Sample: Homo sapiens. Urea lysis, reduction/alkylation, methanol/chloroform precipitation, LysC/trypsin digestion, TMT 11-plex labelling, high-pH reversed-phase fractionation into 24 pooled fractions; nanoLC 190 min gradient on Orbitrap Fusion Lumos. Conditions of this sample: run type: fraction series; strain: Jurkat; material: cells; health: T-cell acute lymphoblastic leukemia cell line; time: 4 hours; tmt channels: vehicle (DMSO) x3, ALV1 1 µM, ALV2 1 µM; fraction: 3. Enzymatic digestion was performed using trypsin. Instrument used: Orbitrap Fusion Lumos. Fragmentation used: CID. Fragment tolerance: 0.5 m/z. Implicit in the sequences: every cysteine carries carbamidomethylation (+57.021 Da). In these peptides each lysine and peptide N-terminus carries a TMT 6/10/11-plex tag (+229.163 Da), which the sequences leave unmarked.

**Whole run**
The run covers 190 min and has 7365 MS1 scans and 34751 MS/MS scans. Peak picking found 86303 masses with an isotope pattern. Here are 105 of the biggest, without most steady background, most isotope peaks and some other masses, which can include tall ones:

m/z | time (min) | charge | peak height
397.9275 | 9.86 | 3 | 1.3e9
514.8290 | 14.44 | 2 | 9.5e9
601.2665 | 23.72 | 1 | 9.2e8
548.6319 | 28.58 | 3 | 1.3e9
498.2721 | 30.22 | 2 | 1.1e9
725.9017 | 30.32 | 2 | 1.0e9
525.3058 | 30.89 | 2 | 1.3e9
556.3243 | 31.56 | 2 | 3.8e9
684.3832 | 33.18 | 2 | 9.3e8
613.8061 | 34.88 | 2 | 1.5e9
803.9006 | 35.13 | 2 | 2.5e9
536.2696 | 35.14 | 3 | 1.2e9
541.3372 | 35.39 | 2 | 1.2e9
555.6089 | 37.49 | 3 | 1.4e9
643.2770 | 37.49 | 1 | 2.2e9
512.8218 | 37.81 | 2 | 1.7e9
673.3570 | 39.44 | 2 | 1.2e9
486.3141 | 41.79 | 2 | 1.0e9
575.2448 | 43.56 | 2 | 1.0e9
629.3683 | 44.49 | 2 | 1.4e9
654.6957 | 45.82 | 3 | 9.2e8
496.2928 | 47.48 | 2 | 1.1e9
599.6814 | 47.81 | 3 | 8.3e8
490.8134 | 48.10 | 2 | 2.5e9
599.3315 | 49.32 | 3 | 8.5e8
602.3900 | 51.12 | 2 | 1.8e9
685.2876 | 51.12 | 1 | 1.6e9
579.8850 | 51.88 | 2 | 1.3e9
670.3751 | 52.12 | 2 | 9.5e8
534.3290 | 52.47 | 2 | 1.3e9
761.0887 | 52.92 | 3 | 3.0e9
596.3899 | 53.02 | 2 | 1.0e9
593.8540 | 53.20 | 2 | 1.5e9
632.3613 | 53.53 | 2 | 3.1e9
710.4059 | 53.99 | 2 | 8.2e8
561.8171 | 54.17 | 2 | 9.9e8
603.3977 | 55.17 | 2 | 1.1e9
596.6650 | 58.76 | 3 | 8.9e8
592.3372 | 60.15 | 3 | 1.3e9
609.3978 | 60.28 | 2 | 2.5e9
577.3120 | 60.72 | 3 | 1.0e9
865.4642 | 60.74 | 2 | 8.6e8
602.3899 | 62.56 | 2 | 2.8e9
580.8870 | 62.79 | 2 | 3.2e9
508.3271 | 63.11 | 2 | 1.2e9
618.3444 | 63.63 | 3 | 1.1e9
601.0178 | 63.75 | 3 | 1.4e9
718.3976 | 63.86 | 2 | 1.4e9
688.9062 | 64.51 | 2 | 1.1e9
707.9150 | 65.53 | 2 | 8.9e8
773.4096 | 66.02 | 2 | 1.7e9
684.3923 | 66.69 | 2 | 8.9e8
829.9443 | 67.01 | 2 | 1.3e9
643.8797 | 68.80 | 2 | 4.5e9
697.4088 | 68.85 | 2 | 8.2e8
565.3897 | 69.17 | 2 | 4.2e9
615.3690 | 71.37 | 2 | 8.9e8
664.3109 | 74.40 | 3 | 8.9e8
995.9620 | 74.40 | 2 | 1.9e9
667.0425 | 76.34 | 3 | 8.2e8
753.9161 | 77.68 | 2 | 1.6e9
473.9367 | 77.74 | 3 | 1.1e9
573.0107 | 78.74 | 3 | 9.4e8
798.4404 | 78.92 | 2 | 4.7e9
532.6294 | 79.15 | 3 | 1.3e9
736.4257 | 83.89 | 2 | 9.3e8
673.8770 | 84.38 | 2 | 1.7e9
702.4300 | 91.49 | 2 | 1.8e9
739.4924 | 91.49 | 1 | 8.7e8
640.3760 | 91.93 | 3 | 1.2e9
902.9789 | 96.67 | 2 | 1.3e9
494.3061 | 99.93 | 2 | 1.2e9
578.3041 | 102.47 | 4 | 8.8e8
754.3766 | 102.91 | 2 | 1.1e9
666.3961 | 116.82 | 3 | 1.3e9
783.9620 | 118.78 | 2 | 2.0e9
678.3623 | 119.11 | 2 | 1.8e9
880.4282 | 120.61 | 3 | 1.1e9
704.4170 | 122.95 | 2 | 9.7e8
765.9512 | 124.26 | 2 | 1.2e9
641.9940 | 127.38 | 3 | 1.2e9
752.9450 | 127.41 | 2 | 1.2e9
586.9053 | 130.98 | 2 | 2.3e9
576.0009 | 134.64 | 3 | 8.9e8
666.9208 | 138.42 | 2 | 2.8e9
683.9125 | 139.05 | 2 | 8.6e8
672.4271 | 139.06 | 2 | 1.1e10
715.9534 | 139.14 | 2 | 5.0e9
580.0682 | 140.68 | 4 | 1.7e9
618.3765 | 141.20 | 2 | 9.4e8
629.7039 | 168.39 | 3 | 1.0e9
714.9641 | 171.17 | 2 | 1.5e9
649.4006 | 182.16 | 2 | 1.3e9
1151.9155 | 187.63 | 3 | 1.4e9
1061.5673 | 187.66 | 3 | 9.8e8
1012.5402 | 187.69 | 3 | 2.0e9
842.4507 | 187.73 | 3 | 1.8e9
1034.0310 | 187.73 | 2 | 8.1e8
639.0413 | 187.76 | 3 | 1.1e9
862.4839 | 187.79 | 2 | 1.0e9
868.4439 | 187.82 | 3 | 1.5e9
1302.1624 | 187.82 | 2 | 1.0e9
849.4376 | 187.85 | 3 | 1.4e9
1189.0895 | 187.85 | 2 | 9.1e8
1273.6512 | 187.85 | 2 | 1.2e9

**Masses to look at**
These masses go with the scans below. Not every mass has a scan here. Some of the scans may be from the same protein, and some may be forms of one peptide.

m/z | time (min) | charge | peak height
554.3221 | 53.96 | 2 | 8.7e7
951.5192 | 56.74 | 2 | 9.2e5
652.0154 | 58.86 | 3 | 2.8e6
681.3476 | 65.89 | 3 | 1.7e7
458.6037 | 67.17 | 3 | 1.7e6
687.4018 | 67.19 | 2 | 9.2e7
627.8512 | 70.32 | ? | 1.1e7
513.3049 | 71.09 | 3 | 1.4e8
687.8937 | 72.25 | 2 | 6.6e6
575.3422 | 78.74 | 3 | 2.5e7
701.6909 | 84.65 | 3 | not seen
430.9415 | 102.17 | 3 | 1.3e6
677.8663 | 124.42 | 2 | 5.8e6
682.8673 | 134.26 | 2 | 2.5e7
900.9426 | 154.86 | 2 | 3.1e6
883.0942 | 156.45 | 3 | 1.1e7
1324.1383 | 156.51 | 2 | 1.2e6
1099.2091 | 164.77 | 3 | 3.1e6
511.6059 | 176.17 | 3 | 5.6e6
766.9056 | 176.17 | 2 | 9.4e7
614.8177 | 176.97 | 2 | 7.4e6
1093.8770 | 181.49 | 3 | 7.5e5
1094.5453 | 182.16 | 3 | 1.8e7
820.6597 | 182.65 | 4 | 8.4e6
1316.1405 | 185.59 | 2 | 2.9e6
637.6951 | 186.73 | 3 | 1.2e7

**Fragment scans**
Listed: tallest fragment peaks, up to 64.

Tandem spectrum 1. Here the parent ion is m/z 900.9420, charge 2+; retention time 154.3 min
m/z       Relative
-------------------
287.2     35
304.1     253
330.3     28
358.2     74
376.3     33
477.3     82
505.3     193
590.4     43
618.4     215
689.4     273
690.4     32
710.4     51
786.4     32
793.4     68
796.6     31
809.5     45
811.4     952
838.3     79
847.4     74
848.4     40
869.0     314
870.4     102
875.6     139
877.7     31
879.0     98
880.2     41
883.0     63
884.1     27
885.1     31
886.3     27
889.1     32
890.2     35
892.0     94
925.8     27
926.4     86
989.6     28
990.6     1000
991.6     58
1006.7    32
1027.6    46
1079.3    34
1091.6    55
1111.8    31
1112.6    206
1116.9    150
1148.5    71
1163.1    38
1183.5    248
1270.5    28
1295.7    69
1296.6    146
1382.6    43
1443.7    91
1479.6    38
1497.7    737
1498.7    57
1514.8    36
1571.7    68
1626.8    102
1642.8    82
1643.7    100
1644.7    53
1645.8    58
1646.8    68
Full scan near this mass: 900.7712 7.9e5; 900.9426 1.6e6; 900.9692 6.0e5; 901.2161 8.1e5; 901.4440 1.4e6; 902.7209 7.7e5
Annotation: 304.1: y2 +ER; 710.4: y6; 811.4: y7 +T; 926.4: y8 +D; 1112.6: y9 +W; 1183.5: y10 +A; 1296.6: y11 +L; 1443.7: y12 +F; 1514.8: y13 +A; 287.2: b1 +G; 358.2: b2 +A; 505.3: b3 +F; 618.4: b4 +L; 689.4: b5 +A; 875.6: b6 +W; 990.6: b7 +D; 1091.6: b8 +T; 1148.5: b9 +G; 1295.7: b10 +F; 1382.6: b11 +S; 1497.7: b12 +D; 1626.8: b13 +E; 793.4: y7-H2O; 330.3: a2; 477.3: a3; 590.4: a4; 892.0: p-H2O++; 690.4: b5 iso1; 991.6: b7 iso1; 1498.7: b12 iso1
Call: GAFLAWDTGFSDER
ID confidence: 99%

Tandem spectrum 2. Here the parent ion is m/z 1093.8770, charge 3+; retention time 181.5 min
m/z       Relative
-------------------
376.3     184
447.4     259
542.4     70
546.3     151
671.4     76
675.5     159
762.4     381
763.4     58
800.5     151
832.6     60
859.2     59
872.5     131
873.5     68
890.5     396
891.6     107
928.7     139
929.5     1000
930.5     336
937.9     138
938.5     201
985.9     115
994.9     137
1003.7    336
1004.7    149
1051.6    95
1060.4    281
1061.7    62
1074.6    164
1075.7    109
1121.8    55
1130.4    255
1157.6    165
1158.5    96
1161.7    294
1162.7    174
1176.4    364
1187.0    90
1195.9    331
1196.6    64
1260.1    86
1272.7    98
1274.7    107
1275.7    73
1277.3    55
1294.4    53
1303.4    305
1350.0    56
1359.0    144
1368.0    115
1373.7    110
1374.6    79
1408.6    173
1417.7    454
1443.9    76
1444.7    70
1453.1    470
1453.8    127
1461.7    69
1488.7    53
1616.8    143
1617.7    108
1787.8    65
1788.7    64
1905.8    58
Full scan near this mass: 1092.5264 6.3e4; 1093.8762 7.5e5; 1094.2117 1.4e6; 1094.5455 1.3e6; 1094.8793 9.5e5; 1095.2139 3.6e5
Annotation: 376.3: y1 +K; 447.4: y2 +A; 546.3: y3 +V; 675.5: y4 +E; 762.4: y5 +S; 890.5: y6 +Q; 1003.7: y7 +I; 1074.6: y8 +A; 1161.7: y9 +S; 1274.7: y10 +L; 832.6: y14++; 1176.4: y20++; 1461.7: y25++; 542.4: b3 +QLA; 671.4: b4 +E; 800.5: b5 +E; 929.5: b6 +E; 1157.6: b8 +PM; 1272.7: b9 +D; 1373.7: b10 +T; 1488.7: b11 +D; 1616.8: b12 +Q; 1787.8: b14 +GN; 937.9: b15++ +S; 1060.4: b17++ +ML; 1195.9: b20++ +SAI; 1303.4: b22++ +QS; 1368.0: b23++ +E; 1453.1: b25++ +VA; 872.5: y6-H2O; 1294.4: b22-H2O++; 1443.9: b25-H2O++; 1187.0: b20-H2O++ or b20-NH3++; 763.4: y5 iso1; 891.6: y6 iso1; 930.5: b6 iso1; 1075.7: y8 iso1; 1158.5: b8 iso1; 1162.7: y9 iso1; 1275.7: y10 iso1; 1374.6: b10 iso1; 1617.7: b12 iso1; 1788.7: b14 iso1
Call: QLAEEEPMDTDQGNSMLSAIQSEVAK
ID confidence: 99%

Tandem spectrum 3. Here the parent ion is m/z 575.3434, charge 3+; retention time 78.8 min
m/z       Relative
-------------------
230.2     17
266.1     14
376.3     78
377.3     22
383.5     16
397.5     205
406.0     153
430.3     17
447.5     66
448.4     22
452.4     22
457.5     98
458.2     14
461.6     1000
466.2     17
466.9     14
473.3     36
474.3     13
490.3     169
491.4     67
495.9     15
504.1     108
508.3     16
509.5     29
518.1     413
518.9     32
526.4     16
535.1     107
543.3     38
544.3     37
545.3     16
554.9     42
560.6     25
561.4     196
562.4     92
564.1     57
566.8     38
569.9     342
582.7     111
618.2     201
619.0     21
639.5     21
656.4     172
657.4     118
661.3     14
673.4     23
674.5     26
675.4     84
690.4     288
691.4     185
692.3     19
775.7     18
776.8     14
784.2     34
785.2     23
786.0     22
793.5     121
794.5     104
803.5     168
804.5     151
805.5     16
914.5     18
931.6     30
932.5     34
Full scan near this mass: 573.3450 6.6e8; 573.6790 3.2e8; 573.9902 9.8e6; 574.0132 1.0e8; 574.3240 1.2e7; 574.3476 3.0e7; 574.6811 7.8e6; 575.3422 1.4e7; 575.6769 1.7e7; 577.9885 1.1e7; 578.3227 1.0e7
Annotation: 376.3: y1 +K; 490.3: y2 +N; 561.4: y3 +A; 690.4: y4 +E; 803.5: y5 +I; 931.6: y6 +Q; 535.1: y7++ +H; 656.4: b4; 793.5: b5 +H; 397.5: b5++; 461.6: b6++ +Q; 518.1: b7++ +I; 618.2: b9++ +EA; 473.3: y2-NH3; 673.4: y4-NH3; 582.7: b8++ or y8-H2O++; 377.3: y1 iso1; 474.3: y2-NH3 iso1; 491.4: y2 iso1; 562.4: y3 iso1
Call: AELIHQIEANK
ID confidence: 99%

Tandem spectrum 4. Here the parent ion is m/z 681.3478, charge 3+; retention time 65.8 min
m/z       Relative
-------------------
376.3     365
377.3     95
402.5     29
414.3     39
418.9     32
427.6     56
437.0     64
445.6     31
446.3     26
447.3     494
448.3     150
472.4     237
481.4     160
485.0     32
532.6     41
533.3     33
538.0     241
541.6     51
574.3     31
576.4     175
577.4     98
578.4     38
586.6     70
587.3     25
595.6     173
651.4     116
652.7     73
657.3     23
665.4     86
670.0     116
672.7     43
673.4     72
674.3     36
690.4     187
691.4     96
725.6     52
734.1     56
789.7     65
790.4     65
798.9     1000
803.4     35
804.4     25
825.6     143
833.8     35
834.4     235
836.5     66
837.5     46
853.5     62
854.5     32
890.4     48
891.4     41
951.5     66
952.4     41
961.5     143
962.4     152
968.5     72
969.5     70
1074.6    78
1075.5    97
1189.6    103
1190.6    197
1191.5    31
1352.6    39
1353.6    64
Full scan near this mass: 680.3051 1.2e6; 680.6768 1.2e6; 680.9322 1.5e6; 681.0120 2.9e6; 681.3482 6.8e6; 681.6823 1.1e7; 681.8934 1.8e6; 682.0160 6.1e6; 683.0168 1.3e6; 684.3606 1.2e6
Annotation: -
Call: unknown

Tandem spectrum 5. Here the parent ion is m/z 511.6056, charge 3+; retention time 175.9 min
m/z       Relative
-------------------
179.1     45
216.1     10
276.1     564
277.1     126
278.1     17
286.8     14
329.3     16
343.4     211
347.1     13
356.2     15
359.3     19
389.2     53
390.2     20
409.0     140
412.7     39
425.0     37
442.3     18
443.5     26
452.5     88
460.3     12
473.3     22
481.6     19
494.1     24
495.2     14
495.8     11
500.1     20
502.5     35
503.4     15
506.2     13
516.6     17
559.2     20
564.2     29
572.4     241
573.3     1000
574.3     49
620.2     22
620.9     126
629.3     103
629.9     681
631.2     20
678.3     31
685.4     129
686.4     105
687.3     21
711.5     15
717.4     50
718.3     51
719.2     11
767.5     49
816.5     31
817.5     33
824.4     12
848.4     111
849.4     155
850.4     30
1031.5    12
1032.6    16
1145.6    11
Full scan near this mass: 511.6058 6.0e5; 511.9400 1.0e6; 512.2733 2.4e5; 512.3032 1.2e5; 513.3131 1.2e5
Annotation: 179.1: y1 +C; 276.1: y2 +P; 389.2: y3 +L; 717.4: y6 +SQI; 848.4: y7 +M; 473.3: b2 +EN; 572.4: b3 +V; 685.4: b4 +I; 343.4: b4++; 816.5: b5 +M; 409.0: b5++; 452.5: b6++ +S; 1031.5: b7 +Q; 573.3: b8++ +I; 629.3: b9++ +L; 443.5: b6-H2O++; 390.2: y3 iso1
Call: ENVIMSQILPC
ID confidence: 99%

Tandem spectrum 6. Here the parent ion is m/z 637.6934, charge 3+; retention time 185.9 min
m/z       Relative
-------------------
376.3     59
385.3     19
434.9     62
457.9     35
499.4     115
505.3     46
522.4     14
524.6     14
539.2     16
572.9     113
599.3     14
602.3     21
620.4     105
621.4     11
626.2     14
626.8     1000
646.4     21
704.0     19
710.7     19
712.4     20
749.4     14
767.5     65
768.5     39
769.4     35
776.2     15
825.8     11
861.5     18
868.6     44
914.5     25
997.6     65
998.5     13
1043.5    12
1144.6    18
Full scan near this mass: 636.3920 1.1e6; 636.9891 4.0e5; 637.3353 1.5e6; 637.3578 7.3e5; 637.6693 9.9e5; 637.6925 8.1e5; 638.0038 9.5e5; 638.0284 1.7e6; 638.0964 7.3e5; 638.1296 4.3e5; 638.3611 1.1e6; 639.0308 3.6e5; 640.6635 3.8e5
Annotation: 376.3: y1 +K; 505.3: y2 +E; 620.4: y3 +D; 767.5: y4 +F; 914.5: y5 +F; 457.9: y5++; 1043.5: y6 +E; 712.4: b5; 868.6: b7 +GV; 434.9: b7++; 997.6: b8 +E; 499.4: b8++; 1144.6: b9 +F; 572.9: b9++; 646.4: b10++ +F; 602.3: y3-H2O; 621.4: y3 iso1; 998.5: b8 iso1
Call: LAGQLGVEFFDEK
ID confidence: 99%

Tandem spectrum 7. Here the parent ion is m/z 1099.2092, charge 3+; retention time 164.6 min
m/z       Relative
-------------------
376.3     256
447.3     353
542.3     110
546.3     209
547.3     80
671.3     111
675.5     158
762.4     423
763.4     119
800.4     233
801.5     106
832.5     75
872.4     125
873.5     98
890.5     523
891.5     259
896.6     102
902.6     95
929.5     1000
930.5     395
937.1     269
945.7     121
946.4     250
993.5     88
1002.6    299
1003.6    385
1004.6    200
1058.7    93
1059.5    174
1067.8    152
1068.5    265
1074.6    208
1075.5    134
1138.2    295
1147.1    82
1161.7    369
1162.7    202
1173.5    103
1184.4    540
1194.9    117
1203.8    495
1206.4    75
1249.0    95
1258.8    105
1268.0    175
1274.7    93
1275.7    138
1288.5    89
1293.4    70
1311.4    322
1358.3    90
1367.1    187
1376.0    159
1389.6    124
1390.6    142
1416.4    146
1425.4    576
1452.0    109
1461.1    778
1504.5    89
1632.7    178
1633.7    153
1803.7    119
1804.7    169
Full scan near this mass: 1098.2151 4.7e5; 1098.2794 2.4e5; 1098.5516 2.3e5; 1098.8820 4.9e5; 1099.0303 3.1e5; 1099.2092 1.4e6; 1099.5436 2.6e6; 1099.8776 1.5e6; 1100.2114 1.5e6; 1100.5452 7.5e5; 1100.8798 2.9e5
Relative to scan 2, this peptide measures about 16.00 Da heavier. Shared peaks include scan 2's y4, y5, y6, y7, y8, y9, y10 and y14++. Shifted by that mass: scan 2's b8 to 1173.5, b9 to 1288.5, b10 to 1389.6, b11 to 1504.5, b12 to 1632.7.
Annotation: 376.3: y1 +K; 447.3: y2 +A; 546.3: y3 +V; 675.5: y4 +E; 762.4: y5 +S; 890.5: y6 +Q; 1003.6: y7 +I; 1074.6: y8 +A; 1161.7: y9 +S; 1274.7: y10 +L; 832.5: y14++; 896.6: y15++ +Q; 1184.4: y20++; 1249.0: y21++ +E; 542.3: b3 +QLA; 671.3: b4 +E; 800.4: b5 +E; 929.5: b6 +E; 1173.5: b8 +PM[+15.9949]; 1288.5: b9 +D; 1389.6: b10 +T; 1504.5: b11 +D; 1632.7: b12 +Q; 1803.7: b14 +GN; 902.6: b14++; 946.4: b15++ +S; 1147.1: b19++; 1203.8: b20++ +I; 1268.0: b21++ +Q; 1311.4: b22++ +S; 1376.0: b23++ +E; 1425.4: b24++ +V; 1461.1: b25++ +A; 872.4: y6-H2O; 937.1: b15-H2O++; 1002.6: b16-H2O++; 1258.8: b21-H2O++; 547.3: y3 iso1; 763.4: y5 iso1; 801.5: b5 iso1; 891.5: y6 iso1; 930.5: b6 iso1; 1075.5: y8 iso1; 1162.7: y9 iso1; 1633.7: b12 iso1
Call: QLAEEEPM[+15.9949]DTDQGNSMLSAIQSEVAK
ID confidence: 99%

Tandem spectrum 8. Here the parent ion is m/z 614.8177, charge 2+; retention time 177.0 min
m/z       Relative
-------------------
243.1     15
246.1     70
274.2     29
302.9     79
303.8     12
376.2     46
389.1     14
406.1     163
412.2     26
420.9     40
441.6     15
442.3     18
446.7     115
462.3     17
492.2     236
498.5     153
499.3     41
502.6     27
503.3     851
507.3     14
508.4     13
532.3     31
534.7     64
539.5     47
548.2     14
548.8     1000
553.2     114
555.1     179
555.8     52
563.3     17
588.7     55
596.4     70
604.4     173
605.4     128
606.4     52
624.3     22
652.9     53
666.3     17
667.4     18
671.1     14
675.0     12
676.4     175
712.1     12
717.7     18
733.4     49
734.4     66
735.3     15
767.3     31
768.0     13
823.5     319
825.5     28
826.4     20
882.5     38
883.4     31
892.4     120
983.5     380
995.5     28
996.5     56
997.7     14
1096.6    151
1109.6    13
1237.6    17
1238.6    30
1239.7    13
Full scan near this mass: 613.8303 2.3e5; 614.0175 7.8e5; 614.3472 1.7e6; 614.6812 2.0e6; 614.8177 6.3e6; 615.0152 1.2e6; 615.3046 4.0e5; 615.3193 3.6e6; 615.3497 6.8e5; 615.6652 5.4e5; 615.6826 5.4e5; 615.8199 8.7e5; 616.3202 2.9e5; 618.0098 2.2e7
Annotation: 246.1: y2 +IN; 406.1: y3 +C; 553.2: y4 +F; 767.3: y6 +TL; 462.3: b2 +MT; 676.4: b4 +TL; 823.5: b5 +F; 983.5: b6 +C; 1096.6: b7 +I
Call: MTTLFCIN
ID confidence: 99%

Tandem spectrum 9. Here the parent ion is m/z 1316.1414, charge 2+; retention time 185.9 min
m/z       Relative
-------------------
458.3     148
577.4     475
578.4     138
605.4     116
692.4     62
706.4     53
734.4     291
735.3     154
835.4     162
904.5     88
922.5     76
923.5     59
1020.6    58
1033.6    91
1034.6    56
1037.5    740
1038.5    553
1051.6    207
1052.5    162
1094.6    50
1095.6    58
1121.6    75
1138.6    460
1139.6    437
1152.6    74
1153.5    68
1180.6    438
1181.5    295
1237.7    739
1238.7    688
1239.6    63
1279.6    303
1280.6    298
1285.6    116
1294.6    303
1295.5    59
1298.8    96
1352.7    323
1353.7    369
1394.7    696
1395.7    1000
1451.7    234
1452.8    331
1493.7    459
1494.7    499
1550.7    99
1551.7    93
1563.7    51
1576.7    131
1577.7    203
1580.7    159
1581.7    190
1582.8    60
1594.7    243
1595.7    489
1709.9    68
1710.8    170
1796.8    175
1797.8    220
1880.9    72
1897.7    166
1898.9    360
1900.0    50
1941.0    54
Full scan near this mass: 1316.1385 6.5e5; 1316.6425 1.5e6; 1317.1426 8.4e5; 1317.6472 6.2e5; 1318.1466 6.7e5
Annotation: 692.4: y6; 1037.5: y9 +PTF; 1138.6: y10 +T; 1237.7: y11 +V; 1352.7: y12 +D; 1451.7: y13 +V; 1580.7: y14 +E; 1709.9: y15 +E; 1796.8: y16 +S; 1897.7: y17 +T; 458.3: b2 +VE; 605.4: b3 +F; 734.4: b4 +E; 835.4: b5 +T; 1051.6: b7 +SE; 1180.6: b8 +E; 1279.6: b9 +V; 1394.7: b10 +D; 1493.7: b11 +V; 1594.7: b12 +T; 1020.6: y9-NH3; 1121.6: y10-NH3; 1563.7: y14-NH3; 1880.9: y17-NH3; 904.5: b6-H2O; 1033.6: b7-H2O; 1576.7: b12-H2O; 1577.7: b12-NH3; 706.4: a4; 1152.6: a8; 577.4: y5 or a3; 735.3: b4 iso1; 1034.6: b7-H2O iso1; 1038.5: y9 iso1; 1052.5: b7 iso1; 1181.5: b8 iso1; 1238.7: y11 iso1; 1280.6: b9 iso1; 1494.7: b11 iso1; 1581.7: y14 iso1; 1797.8: y16 iso1
Call: VEFETSEEVDVTPTFDTMGLR
ID confidence: 99%

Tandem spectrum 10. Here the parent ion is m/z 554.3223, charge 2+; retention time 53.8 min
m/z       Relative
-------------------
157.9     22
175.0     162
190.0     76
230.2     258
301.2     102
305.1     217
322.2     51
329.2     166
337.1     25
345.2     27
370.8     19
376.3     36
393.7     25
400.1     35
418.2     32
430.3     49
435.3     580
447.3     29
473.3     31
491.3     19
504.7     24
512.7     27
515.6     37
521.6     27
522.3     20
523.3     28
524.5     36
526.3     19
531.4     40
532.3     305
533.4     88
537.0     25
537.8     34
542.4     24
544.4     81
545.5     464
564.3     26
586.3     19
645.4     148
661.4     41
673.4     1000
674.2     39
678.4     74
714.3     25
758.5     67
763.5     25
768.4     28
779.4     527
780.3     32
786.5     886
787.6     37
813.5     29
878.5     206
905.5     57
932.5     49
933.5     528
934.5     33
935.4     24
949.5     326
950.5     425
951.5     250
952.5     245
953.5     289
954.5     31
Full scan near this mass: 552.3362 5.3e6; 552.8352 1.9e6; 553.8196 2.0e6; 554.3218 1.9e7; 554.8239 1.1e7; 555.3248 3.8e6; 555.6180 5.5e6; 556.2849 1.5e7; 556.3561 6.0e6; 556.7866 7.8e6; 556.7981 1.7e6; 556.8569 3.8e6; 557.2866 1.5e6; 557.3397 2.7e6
Annotation: 175.0: y1 +R; 322.2: y2 +F; 435.3: y3 +I; 564.3: y4 +E; 678.4: y5 +N; 779.4: y6 +T; 329.2: b1 +V; 430.3: b2 +T; 544.4: b3 +N; 673.4: b4 +E; 786.5: b5 +I; 933.5: b6 +F; 305.1: y2-NH3; 418.2: y3-NH3; 661.4: y5-NH3; 526.3: b3-H2O; 768.4: b5-H2O; 301.2: a1; 645.4: a4; 758.5: a5; 905.5: a6; 545.5: p-H2O++; 674.2: b4 iso1; 780.3: y6 iso1; 787.6: b5 iso1; 934.5: b6 iso1
Call: VTNEIFR
ID confidence: 99%

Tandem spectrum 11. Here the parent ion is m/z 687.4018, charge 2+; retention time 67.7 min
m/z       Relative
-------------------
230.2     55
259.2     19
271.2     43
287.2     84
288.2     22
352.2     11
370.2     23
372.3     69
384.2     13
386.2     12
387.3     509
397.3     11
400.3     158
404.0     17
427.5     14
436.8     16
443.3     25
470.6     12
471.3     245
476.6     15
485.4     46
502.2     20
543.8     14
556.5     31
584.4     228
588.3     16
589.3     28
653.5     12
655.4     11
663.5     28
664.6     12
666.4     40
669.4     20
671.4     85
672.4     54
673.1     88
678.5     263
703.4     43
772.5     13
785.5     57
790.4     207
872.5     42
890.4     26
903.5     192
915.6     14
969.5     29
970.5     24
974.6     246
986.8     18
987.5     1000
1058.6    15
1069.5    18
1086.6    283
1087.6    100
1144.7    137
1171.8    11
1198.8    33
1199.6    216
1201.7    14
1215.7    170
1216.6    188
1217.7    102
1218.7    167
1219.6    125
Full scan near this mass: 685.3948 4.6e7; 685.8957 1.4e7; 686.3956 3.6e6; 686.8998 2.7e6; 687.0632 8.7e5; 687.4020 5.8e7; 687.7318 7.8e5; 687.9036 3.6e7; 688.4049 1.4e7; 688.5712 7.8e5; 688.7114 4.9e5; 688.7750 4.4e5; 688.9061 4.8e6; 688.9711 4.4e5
Annotation: 288.2: y2 +IR; 387.3: y3 +V; 502.2: y4 +D; 589.3: y5 +S; 703.4: y6 +N; 790.4: y7 +S; 903.5: y8 +L; 974.6: y9 +A; 1087.6: y10 +L; 287.2: b1 +G; 400.3: b2 +L; 471.3: b3 +A; 584.4: b4 +L; 671.4: b5 +S; 785.5: b6 +N; 872.5: b7 +S; 987.5: b8 +D; 1086.6: b9 +V; 1199.6: b10 +I; 271.2: y2-NH3; 370.2: y3-NH3; 969.5: b8-H2O; 372.3: a2; 443.3: a3; 556.5: a4; 678.5: p-H2O++
Call: GLALSNSDVIR
ID confidence: 99%

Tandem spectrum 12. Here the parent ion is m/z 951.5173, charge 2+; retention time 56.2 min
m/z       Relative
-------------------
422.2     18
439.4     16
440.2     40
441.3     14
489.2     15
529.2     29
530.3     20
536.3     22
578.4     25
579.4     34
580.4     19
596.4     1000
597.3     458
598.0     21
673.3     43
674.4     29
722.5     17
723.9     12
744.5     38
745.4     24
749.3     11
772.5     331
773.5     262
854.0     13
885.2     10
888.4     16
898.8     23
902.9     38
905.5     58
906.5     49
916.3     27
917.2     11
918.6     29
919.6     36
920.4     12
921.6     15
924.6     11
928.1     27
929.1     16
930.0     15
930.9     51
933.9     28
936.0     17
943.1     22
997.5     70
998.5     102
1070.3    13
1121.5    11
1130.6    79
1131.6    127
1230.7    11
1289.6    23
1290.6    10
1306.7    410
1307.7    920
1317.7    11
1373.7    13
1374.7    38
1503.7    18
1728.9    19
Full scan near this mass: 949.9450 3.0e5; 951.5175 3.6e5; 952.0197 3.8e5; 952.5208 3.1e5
Annotation: 596.4: y5; 905.5: y8 +PPD; 1130.6: y10 +PQ; 529.2: b3 +AVE; 673.3: b5 +SG; 772.5: b6 +V; 997.5: b8 +PQ; 1306.7: b11 +PPD; 578.4: y5-H2O; 579.4: y5-NH3; 1289.6: b11-NH3; 744.5: a6; 597.3: y5 iso1; 1290.6: b11-NH3 iso1
Call: AVESGVPQPPDPPVQR
ID confidence: 90%

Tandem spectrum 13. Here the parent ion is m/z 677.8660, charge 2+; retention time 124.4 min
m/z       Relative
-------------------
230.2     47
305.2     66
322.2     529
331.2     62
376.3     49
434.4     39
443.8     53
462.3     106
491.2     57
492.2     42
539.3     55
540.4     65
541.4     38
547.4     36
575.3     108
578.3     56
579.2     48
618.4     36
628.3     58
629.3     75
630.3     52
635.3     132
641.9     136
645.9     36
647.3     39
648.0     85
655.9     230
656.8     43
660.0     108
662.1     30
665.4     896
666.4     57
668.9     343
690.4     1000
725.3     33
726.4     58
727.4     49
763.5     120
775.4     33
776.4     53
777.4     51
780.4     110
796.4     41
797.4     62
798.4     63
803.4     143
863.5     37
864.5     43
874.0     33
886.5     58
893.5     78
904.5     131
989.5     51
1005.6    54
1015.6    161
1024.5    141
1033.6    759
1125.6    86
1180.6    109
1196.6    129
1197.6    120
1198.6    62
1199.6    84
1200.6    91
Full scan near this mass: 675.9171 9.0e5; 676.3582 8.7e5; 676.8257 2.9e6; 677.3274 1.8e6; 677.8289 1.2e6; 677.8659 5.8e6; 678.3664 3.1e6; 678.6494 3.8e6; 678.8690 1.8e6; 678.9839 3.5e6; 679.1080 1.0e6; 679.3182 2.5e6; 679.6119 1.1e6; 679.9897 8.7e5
Annotation: 322.2: y2 +FR; 665.4: y5 +LTE; 780.4: y6 +D; 893.5: y7 +I; 1024.5: y8 +M; 331.2: b1 +T; 462.3: b2 +M; 575.3: b3 +I; 690.4: b4 +D; 803.4: b5 +L; 904.5: b6 +T; 1033.6: b7 +E; 1180.6: b8 +F; 305.2: y2-NH3; 763.5: y6-NH3; 886.5: b6-H2O; 1015.6: b7-H2O; 547.4: a3; 1005.6: a7; 668.9: p-H2O++; 666.4: y5 iso1
Call: TMIDLTEFR
ID confidence: 99%

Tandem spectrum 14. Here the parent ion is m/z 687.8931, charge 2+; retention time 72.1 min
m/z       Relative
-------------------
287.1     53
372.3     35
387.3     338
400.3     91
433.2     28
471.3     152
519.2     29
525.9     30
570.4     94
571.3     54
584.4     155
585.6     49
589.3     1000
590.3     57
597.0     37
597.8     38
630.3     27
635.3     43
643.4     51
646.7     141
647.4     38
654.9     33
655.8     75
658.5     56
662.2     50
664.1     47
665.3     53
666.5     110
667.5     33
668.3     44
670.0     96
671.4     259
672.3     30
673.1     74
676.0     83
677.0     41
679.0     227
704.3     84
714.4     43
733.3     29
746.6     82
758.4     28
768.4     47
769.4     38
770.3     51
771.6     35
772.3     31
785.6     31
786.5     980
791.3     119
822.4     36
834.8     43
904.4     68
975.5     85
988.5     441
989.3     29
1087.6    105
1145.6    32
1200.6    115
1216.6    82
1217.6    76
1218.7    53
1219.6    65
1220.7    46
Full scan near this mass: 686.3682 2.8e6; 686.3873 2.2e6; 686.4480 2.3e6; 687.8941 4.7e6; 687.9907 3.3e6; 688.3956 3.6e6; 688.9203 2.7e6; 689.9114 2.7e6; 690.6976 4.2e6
Compared with scan 11, the neutral mass is about 0.98 Da heavier. Recurring here: scan 11's b1, b2, b3, b4, b5, y3 and y5.
Annotation: 387.3: y3 +VIR; 589.3: y5 +SD; 704.3: y6 +N[+0.9840]; 791.3: y7 +S; 904.4: y8 +L; 975.5: y9 +A; 287.1: b1 +G; 400.3: b2 +L; 471.3: b3 +A; 584.4: b4 +L; 671.4: b5 +S; 786.5: b6 +N[+0.9840]; 988.5: b8 +SD; 1087.6: b9 +V; 1200.6: b10 +I; 768.4: b6-H2O; 372.3: a2; 643.4: a5; 679.0: p-H2O++; 585.6: b4 iso1; 590.3: y5 iso1; 672.3: b5 iso1
Call: GLALSN[+0.9840]SDVIR
ID confidence: 99%

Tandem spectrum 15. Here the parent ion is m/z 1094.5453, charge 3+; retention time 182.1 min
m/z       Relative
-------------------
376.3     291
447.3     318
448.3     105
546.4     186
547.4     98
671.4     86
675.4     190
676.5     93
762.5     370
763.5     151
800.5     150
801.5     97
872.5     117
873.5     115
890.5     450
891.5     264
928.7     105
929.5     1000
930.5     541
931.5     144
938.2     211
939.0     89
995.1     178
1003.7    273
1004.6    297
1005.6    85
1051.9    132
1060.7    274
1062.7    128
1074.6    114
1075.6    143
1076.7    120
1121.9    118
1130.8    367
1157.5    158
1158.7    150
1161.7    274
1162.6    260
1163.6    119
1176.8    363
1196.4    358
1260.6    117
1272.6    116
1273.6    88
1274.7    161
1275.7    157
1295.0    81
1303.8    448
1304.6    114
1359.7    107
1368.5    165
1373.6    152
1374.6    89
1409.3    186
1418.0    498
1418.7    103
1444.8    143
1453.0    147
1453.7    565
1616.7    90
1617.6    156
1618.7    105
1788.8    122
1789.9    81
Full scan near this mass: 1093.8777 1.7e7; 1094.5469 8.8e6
Annotation: 376.3: y1 +K; 447.3: y2 +A; 546.4: y3 +V; 675.4: y4 +E; 762.5: y5 +S; 890.5: y6 +Q; 1003.7: y7 +I; 1074.6: y8 +A; 1161.7: y9 +S; 1274.7: y10 +L; 1062.7: y18++; 1176.8: y20++ +PM; 671.4: b4; 800.5: b5 +E; 929.5: b6 +E; 1157.5: b8 +PM; 1272.6: b9 +D; 1373.6: b10 +T; 1616.7: b12 +DQ; 1788.8: b14 +GN[+0.9840]; 1060.7: b17++ +SML; 1196.4: b20++ +SAI; 1260.6: b21++ +Q; 1303.8: b22++ +S; 1418.0: b24++ +EV; 872.5: y6-H2O; 995.1: b16-H2O++; 1130.8: b19-H2O++; 448.3: y2 iso1; 676.5: y4 iso1; 763.5: y5 iso1; 801.5: b5 iso1; 891.5: y6 iso1; 930.5: b6 iso1; 1273.6: b9 iso1; 1275.7: y10 iso1; 1374.6: b10 iso1; 1789.9: b14 iso1
Call: QLAEEEPMDTDQGN[+0.9840]SMLSAIQSEVAK via the M+1 peak
ID confidence: 65%
Also possible: QLAEEEPMDTDQ[+0.9840]GNSMLSAIQSEVAK via the M+1 peak - 15%; QLAEEEPMDTDQGNSMLSAIQSEVAK via the M+2 peak - 5%
A deamidated peptide is hard to tell from a heavier isotope of the unmodified one.

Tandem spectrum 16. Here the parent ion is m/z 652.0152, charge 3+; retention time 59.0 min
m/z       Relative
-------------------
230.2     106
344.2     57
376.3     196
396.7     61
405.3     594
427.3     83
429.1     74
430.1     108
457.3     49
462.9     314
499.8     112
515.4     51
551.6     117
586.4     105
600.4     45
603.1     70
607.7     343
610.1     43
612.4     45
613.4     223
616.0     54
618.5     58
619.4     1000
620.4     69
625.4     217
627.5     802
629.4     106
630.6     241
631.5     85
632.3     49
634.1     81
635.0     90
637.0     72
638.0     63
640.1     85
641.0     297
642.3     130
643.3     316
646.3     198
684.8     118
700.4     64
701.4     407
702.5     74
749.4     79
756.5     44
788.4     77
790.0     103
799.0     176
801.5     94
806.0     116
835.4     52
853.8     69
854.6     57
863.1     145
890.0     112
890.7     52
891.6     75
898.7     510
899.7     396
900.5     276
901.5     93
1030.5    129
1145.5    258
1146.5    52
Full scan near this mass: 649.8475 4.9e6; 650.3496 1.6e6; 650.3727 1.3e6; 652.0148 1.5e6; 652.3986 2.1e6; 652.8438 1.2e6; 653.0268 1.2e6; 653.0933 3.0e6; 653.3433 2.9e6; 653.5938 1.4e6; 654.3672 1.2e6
Annotation: 376.3: y1 +K; 405.3: y4++ +YNR; 462.9: y5++ +D; 627.5: y8++ +SLE; 684.8: y9++ +D; 749.4: y10++ +E; 806.0: y11++ +L; 344.2: b1 +N; 457.3: b2 +L; 586.4: b3 +E; 701.4: b4 +D; 788.4: b5 +S; 1030.5: b7 +LE; 1145.5: b8 +D; 790.0: b11++ +YNR; 515.4: y2-NH3; 629.4: y3-NH3; 618.5: y8-H2O++; 702.5: b4 iso1; 1146.5: b8 iso1
Call: NLEDSLEDYNRK
ID confidence: 99%

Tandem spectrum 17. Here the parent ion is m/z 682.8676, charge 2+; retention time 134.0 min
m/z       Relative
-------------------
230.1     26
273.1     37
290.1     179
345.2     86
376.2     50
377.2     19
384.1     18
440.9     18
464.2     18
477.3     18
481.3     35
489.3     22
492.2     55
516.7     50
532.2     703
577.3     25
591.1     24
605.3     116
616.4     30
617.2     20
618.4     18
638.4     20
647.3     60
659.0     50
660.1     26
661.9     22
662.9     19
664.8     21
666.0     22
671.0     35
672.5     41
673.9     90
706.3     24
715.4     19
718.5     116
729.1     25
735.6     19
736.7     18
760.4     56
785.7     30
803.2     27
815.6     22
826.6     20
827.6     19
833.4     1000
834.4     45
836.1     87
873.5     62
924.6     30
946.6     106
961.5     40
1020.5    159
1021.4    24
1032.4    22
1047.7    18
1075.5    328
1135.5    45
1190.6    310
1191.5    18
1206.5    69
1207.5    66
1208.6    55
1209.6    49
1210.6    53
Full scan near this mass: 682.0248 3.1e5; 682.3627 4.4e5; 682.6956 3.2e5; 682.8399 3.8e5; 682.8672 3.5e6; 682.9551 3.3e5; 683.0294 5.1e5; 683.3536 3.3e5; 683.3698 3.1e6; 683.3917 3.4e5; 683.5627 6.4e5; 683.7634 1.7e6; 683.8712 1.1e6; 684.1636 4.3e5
Annotation: 290.1: y2 +DR; 532.2: y4 +IE; 647.3: y5 +D; 760.4: y6 +L; 873.5: y7 +L; 1020.5: y8 +F; 345.2: b1 +D; 492.2: b2 +F; 605.3: b3 +L; 718.5: b4 +L; 833.4: b5 +D; 946.6: b6 +I; 1075.5: b7 +E; 1190.6: b8 +D; 273.1: y2-NH3; 815.6: b5-H2O; 577.3: a3; 673.9: p-H2O++; 834.4: b5 iso1; 1021.4: y8 iso1; 1191.5: b8 iso1
Call: DFLLDIEDR
ID confidence: 99%

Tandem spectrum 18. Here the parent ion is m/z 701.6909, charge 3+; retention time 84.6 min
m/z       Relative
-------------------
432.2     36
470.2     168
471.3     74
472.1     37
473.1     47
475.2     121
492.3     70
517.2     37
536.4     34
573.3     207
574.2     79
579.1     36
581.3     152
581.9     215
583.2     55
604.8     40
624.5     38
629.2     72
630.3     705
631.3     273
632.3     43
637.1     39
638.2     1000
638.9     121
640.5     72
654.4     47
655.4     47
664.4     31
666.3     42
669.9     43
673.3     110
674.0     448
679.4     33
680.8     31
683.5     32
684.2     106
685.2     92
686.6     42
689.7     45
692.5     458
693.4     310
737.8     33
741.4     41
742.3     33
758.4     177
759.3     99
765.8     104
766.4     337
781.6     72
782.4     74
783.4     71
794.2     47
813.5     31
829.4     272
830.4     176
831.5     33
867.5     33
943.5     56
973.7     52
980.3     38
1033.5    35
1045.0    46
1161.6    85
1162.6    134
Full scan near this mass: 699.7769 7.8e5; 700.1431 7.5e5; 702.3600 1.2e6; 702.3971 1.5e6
Annotation: 573.3: y5; 630.3: y6 +G; 758.4: y7 +Q; 829.4: y8 +A; 692.5: b4; 1033.5: b7 +PDE; 1161.6: b8 +Q; 581.3: b8++; 638.2: b9++ +I; 673.3: b10++ +A; 765.8: b12++ +QG; 574.2: y5 iso1; 631.3: y6 iso1; 759.3: y7 iso1; 830.4: y8 iso1
Call: VSYIPDEQIAQGPEN[+0.9840]GR
ID confidence: 90%

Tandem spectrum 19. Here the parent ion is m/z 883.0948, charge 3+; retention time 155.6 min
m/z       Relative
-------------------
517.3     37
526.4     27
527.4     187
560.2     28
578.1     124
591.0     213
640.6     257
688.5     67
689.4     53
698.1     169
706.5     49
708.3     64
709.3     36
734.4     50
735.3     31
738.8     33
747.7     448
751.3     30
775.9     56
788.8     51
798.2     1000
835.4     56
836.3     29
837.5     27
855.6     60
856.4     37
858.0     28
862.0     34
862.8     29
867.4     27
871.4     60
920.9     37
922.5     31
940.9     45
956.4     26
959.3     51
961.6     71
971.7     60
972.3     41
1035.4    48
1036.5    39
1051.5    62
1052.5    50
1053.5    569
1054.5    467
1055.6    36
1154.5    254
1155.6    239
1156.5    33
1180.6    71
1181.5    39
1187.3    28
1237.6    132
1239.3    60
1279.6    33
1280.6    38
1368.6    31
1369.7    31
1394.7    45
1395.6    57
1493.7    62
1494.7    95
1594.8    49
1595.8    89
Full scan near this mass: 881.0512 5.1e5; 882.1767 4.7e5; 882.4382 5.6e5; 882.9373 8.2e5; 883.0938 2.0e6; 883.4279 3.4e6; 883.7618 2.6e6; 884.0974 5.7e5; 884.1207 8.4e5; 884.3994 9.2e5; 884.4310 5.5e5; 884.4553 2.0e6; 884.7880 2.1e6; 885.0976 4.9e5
Against scan 9, this peptide measures about 15.99 Da heavier. The peaks in common include that scan's b5, b7, b9, b10, b11 and b12. Moved by the same mass: that scan's y6 to 708.3, y9 to 1053.5, y10 to 1154.5, y12 to 1368.6.
Annotation: 708.3: y6; 956.4: y8 +TF; 1053.5: y9 +P; 527.4: y9++; 1154.5: y10 +T; 578.1: y10++; 1368.6: y12 +DV; 835.4: b5; 922.5: b6 +S; 1051.5: b7 +E; 591.0: b8++ +E; 1279.6: b9 +V; 640.6: b9++; 1394.7: b10 +D; 698.1: b10++; 1493.7: b11 +V; 747.7: b11++; 1594.8: b12 +T; 798.2: b12++; 1237.6: b20++; 1035.4: y9-H2O; 709.3: y6 iso1; 836.3: b5 iso1; 1052.5: b7 iso1; 1054.5: y9 iso1; 1369.7: y12 iso1
Call: VEFETSEEVDVTPTFDTM[+15.9949]GLR
ID confidence: 99%

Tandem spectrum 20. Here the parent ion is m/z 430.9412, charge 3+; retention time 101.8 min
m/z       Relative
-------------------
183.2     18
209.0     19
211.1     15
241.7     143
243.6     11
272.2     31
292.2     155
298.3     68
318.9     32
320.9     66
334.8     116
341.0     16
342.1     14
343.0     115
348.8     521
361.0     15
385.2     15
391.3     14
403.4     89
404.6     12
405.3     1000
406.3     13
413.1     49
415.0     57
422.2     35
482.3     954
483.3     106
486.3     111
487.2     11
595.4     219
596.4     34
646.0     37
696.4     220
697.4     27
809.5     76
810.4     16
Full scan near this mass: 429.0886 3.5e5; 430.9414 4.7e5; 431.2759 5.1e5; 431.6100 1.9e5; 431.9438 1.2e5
Annotation: 272.2: y2 +PR; 482.3: y4 +PL; 241.7: y4++; 595.4: y5 +L; 298.3: y5++; 403.4: y7++ +PL; 486.3: b3 +GAQ; 292.2: b4++ +P; 696.4: b5 +L; 348.8: b5++; 809.5: b6 +L; 405.3: b6++; 483.3: y4 iso1; 487.2: b3 iso1; 596.4: y5 iso1; 697.4: b5 iso1; 810.4: b6 iso1
Call: GAQPLLPLPR
ID confidence: 99%

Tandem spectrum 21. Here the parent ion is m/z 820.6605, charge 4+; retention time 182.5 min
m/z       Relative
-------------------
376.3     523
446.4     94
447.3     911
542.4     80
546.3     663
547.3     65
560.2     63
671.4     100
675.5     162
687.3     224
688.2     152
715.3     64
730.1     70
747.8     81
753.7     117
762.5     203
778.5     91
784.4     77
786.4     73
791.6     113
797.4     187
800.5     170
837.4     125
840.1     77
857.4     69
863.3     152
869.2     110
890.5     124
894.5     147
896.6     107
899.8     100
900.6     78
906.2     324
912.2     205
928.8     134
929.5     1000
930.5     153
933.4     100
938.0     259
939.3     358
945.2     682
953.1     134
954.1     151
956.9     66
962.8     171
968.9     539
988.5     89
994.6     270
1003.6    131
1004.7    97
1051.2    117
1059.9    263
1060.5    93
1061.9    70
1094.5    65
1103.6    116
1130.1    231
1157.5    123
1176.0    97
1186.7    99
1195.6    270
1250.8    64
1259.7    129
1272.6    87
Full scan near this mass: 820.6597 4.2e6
The same neutral mass as scan 2, in a different charge state. Shared peaks include that scan's b20++, y1, y2, y3, y4, y5, y6 and y20++.
Annotation: 376.3: y1 +K; 447.3: y2 +A; 546.3: y3 +V; 675.5: y4 +E; 762.5: y5 +S; 890.5: y6 +Q; 896.6: y15++; 954.1: y16++ +D; 1061.9: y18++ +DT; 1176.0: y20++ +PM; 542.4: b3 +QLA; 671.4: b4 +E; 800.5: b5 +E; 929.5: b6 +E; 1157.5: b8 +PM; 1272.6: b9 +D; 837.4: b13++; 894.5: b14++ +N; 938.0: b15++ +S; 1103.6: b18++ +MLS; 1195.6: b20++ +AI; 1259.7: b21++ +Q; 994.6: b16-H2O++; 1051.2: b17-H2O++; 1094.5: b18-H2O++; 1130.1: b19-H2O++; 1186.7: b20-H2O++; 1250.8: b21-H2O++; 1003.6: y7 or b16++; 547.3: y3 iso1; 930.5: b6 iso1
Call: QLAEEEPMDTDQGNSMLSAIQSEVAK
ID confidence: 99%

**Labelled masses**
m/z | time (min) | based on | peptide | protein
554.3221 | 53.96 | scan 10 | VTNEIFR | BAZ1A
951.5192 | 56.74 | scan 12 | AVESGVPQPPDPPVQR | BCCIP
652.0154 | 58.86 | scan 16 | NLEDSLEDYNRK | CEP290
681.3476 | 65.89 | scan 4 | unknown | -
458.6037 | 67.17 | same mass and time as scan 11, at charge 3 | GLALSNSDVIR | UCHL5
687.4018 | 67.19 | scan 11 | GLALSNSDVIR | UCHL5
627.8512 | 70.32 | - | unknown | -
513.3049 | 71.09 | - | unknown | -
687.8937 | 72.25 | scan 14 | GLALSN[+0.9840]SDVIR | UCHL5
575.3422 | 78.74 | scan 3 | AELIHQIEANK | CEP290
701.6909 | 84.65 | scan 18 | VSYIPDEQIAQGPEN[+0.9840]GR | IGF2BP1
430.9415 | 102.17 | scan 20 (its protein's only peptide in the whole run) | GAQPLLPLPR | DGKZ (rests on one peptide)
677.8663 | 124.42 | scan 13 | TMIDLTEFR | CEP290
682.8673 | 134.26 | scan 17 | DFLLDIEDR | BAZ1A
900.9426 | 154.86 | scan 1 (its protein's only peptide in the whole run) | GAFLAWDTGFSDER | CTU2 (rests on one peptide)
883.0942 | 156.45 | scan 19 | VEFETSEEVDVTPTFDTM[+15.9949]GLR | EIF4A3
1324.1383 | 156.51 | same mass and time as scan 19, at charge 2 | VEFETSEEVDVTPTFDTM[+15.9949]GLR | EIF4A3
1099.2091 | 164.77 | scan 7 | QLAEEEPM[+15.9949]DTDQGNSMLSAIQSEVAK | UCHL5
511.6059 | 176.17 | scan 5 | ENVIMSQILPC | PPP2R1A
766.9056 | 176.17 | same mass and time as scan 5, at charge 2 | ENVIMSQILPC | PPP2R1A
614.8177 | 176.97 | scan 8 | MTTLFCIN | PPP2R1A (or a close relative)
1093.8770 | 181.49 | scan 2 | QLAEEEPMDTDQGNSMLSAIQSEVAK | UCHL5
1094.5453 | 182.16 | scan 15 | QLAEEEPMDTDQGN[+0.9840]SMLSAIQSEVAK via the M+1 peak (uncertain) | UCHL5
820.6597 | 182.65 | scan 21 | QLAEEEPMDTDQGNSMLSAIQSEVAK | UCHL5
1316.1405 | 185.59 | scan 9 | VEFETSEEVDVTPTFDTMGLR | EIF4A3
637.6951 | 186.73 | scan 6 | LAGQLGVEFFDEK | PPP2R1A (or a close relative)

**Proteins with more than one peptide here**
- Scans 2, 7, 11, 14, 15 and 21: 2 peptides of Ubiquitin carboxyl-terminal hydrolase isozyme L5 (UCHL5, Q9Y5K5). These scans cover residues 127-137 and 241-266 of its 329 residues.
- Scans 3, 13 and 16: 3 peptides of Centrosomal protein of 290 kDa (CEP290, O15078). These scans cover residues 513-521, 800-811 and 2356-2366 of its 2479 residues.
- Scans 5, 6 and 8: 3 peptides of Serine/threonine-protein phosphatase 2A 65 kDa regulatory subunit A alpha isoform (PPP2R1A, P30153). These scans cover residues 319-329, 430-442 and 499-506 of its 589 residues. 2 of the peptides could also come from a close relative.
- Scans 10 and 17: 2 peptides of Bromodomain adjacent to zinc finger domain protein 1A (BAZ1A, Q9NRL2). These scans cover residues 29-35 and 981-989 of its 1556 residues.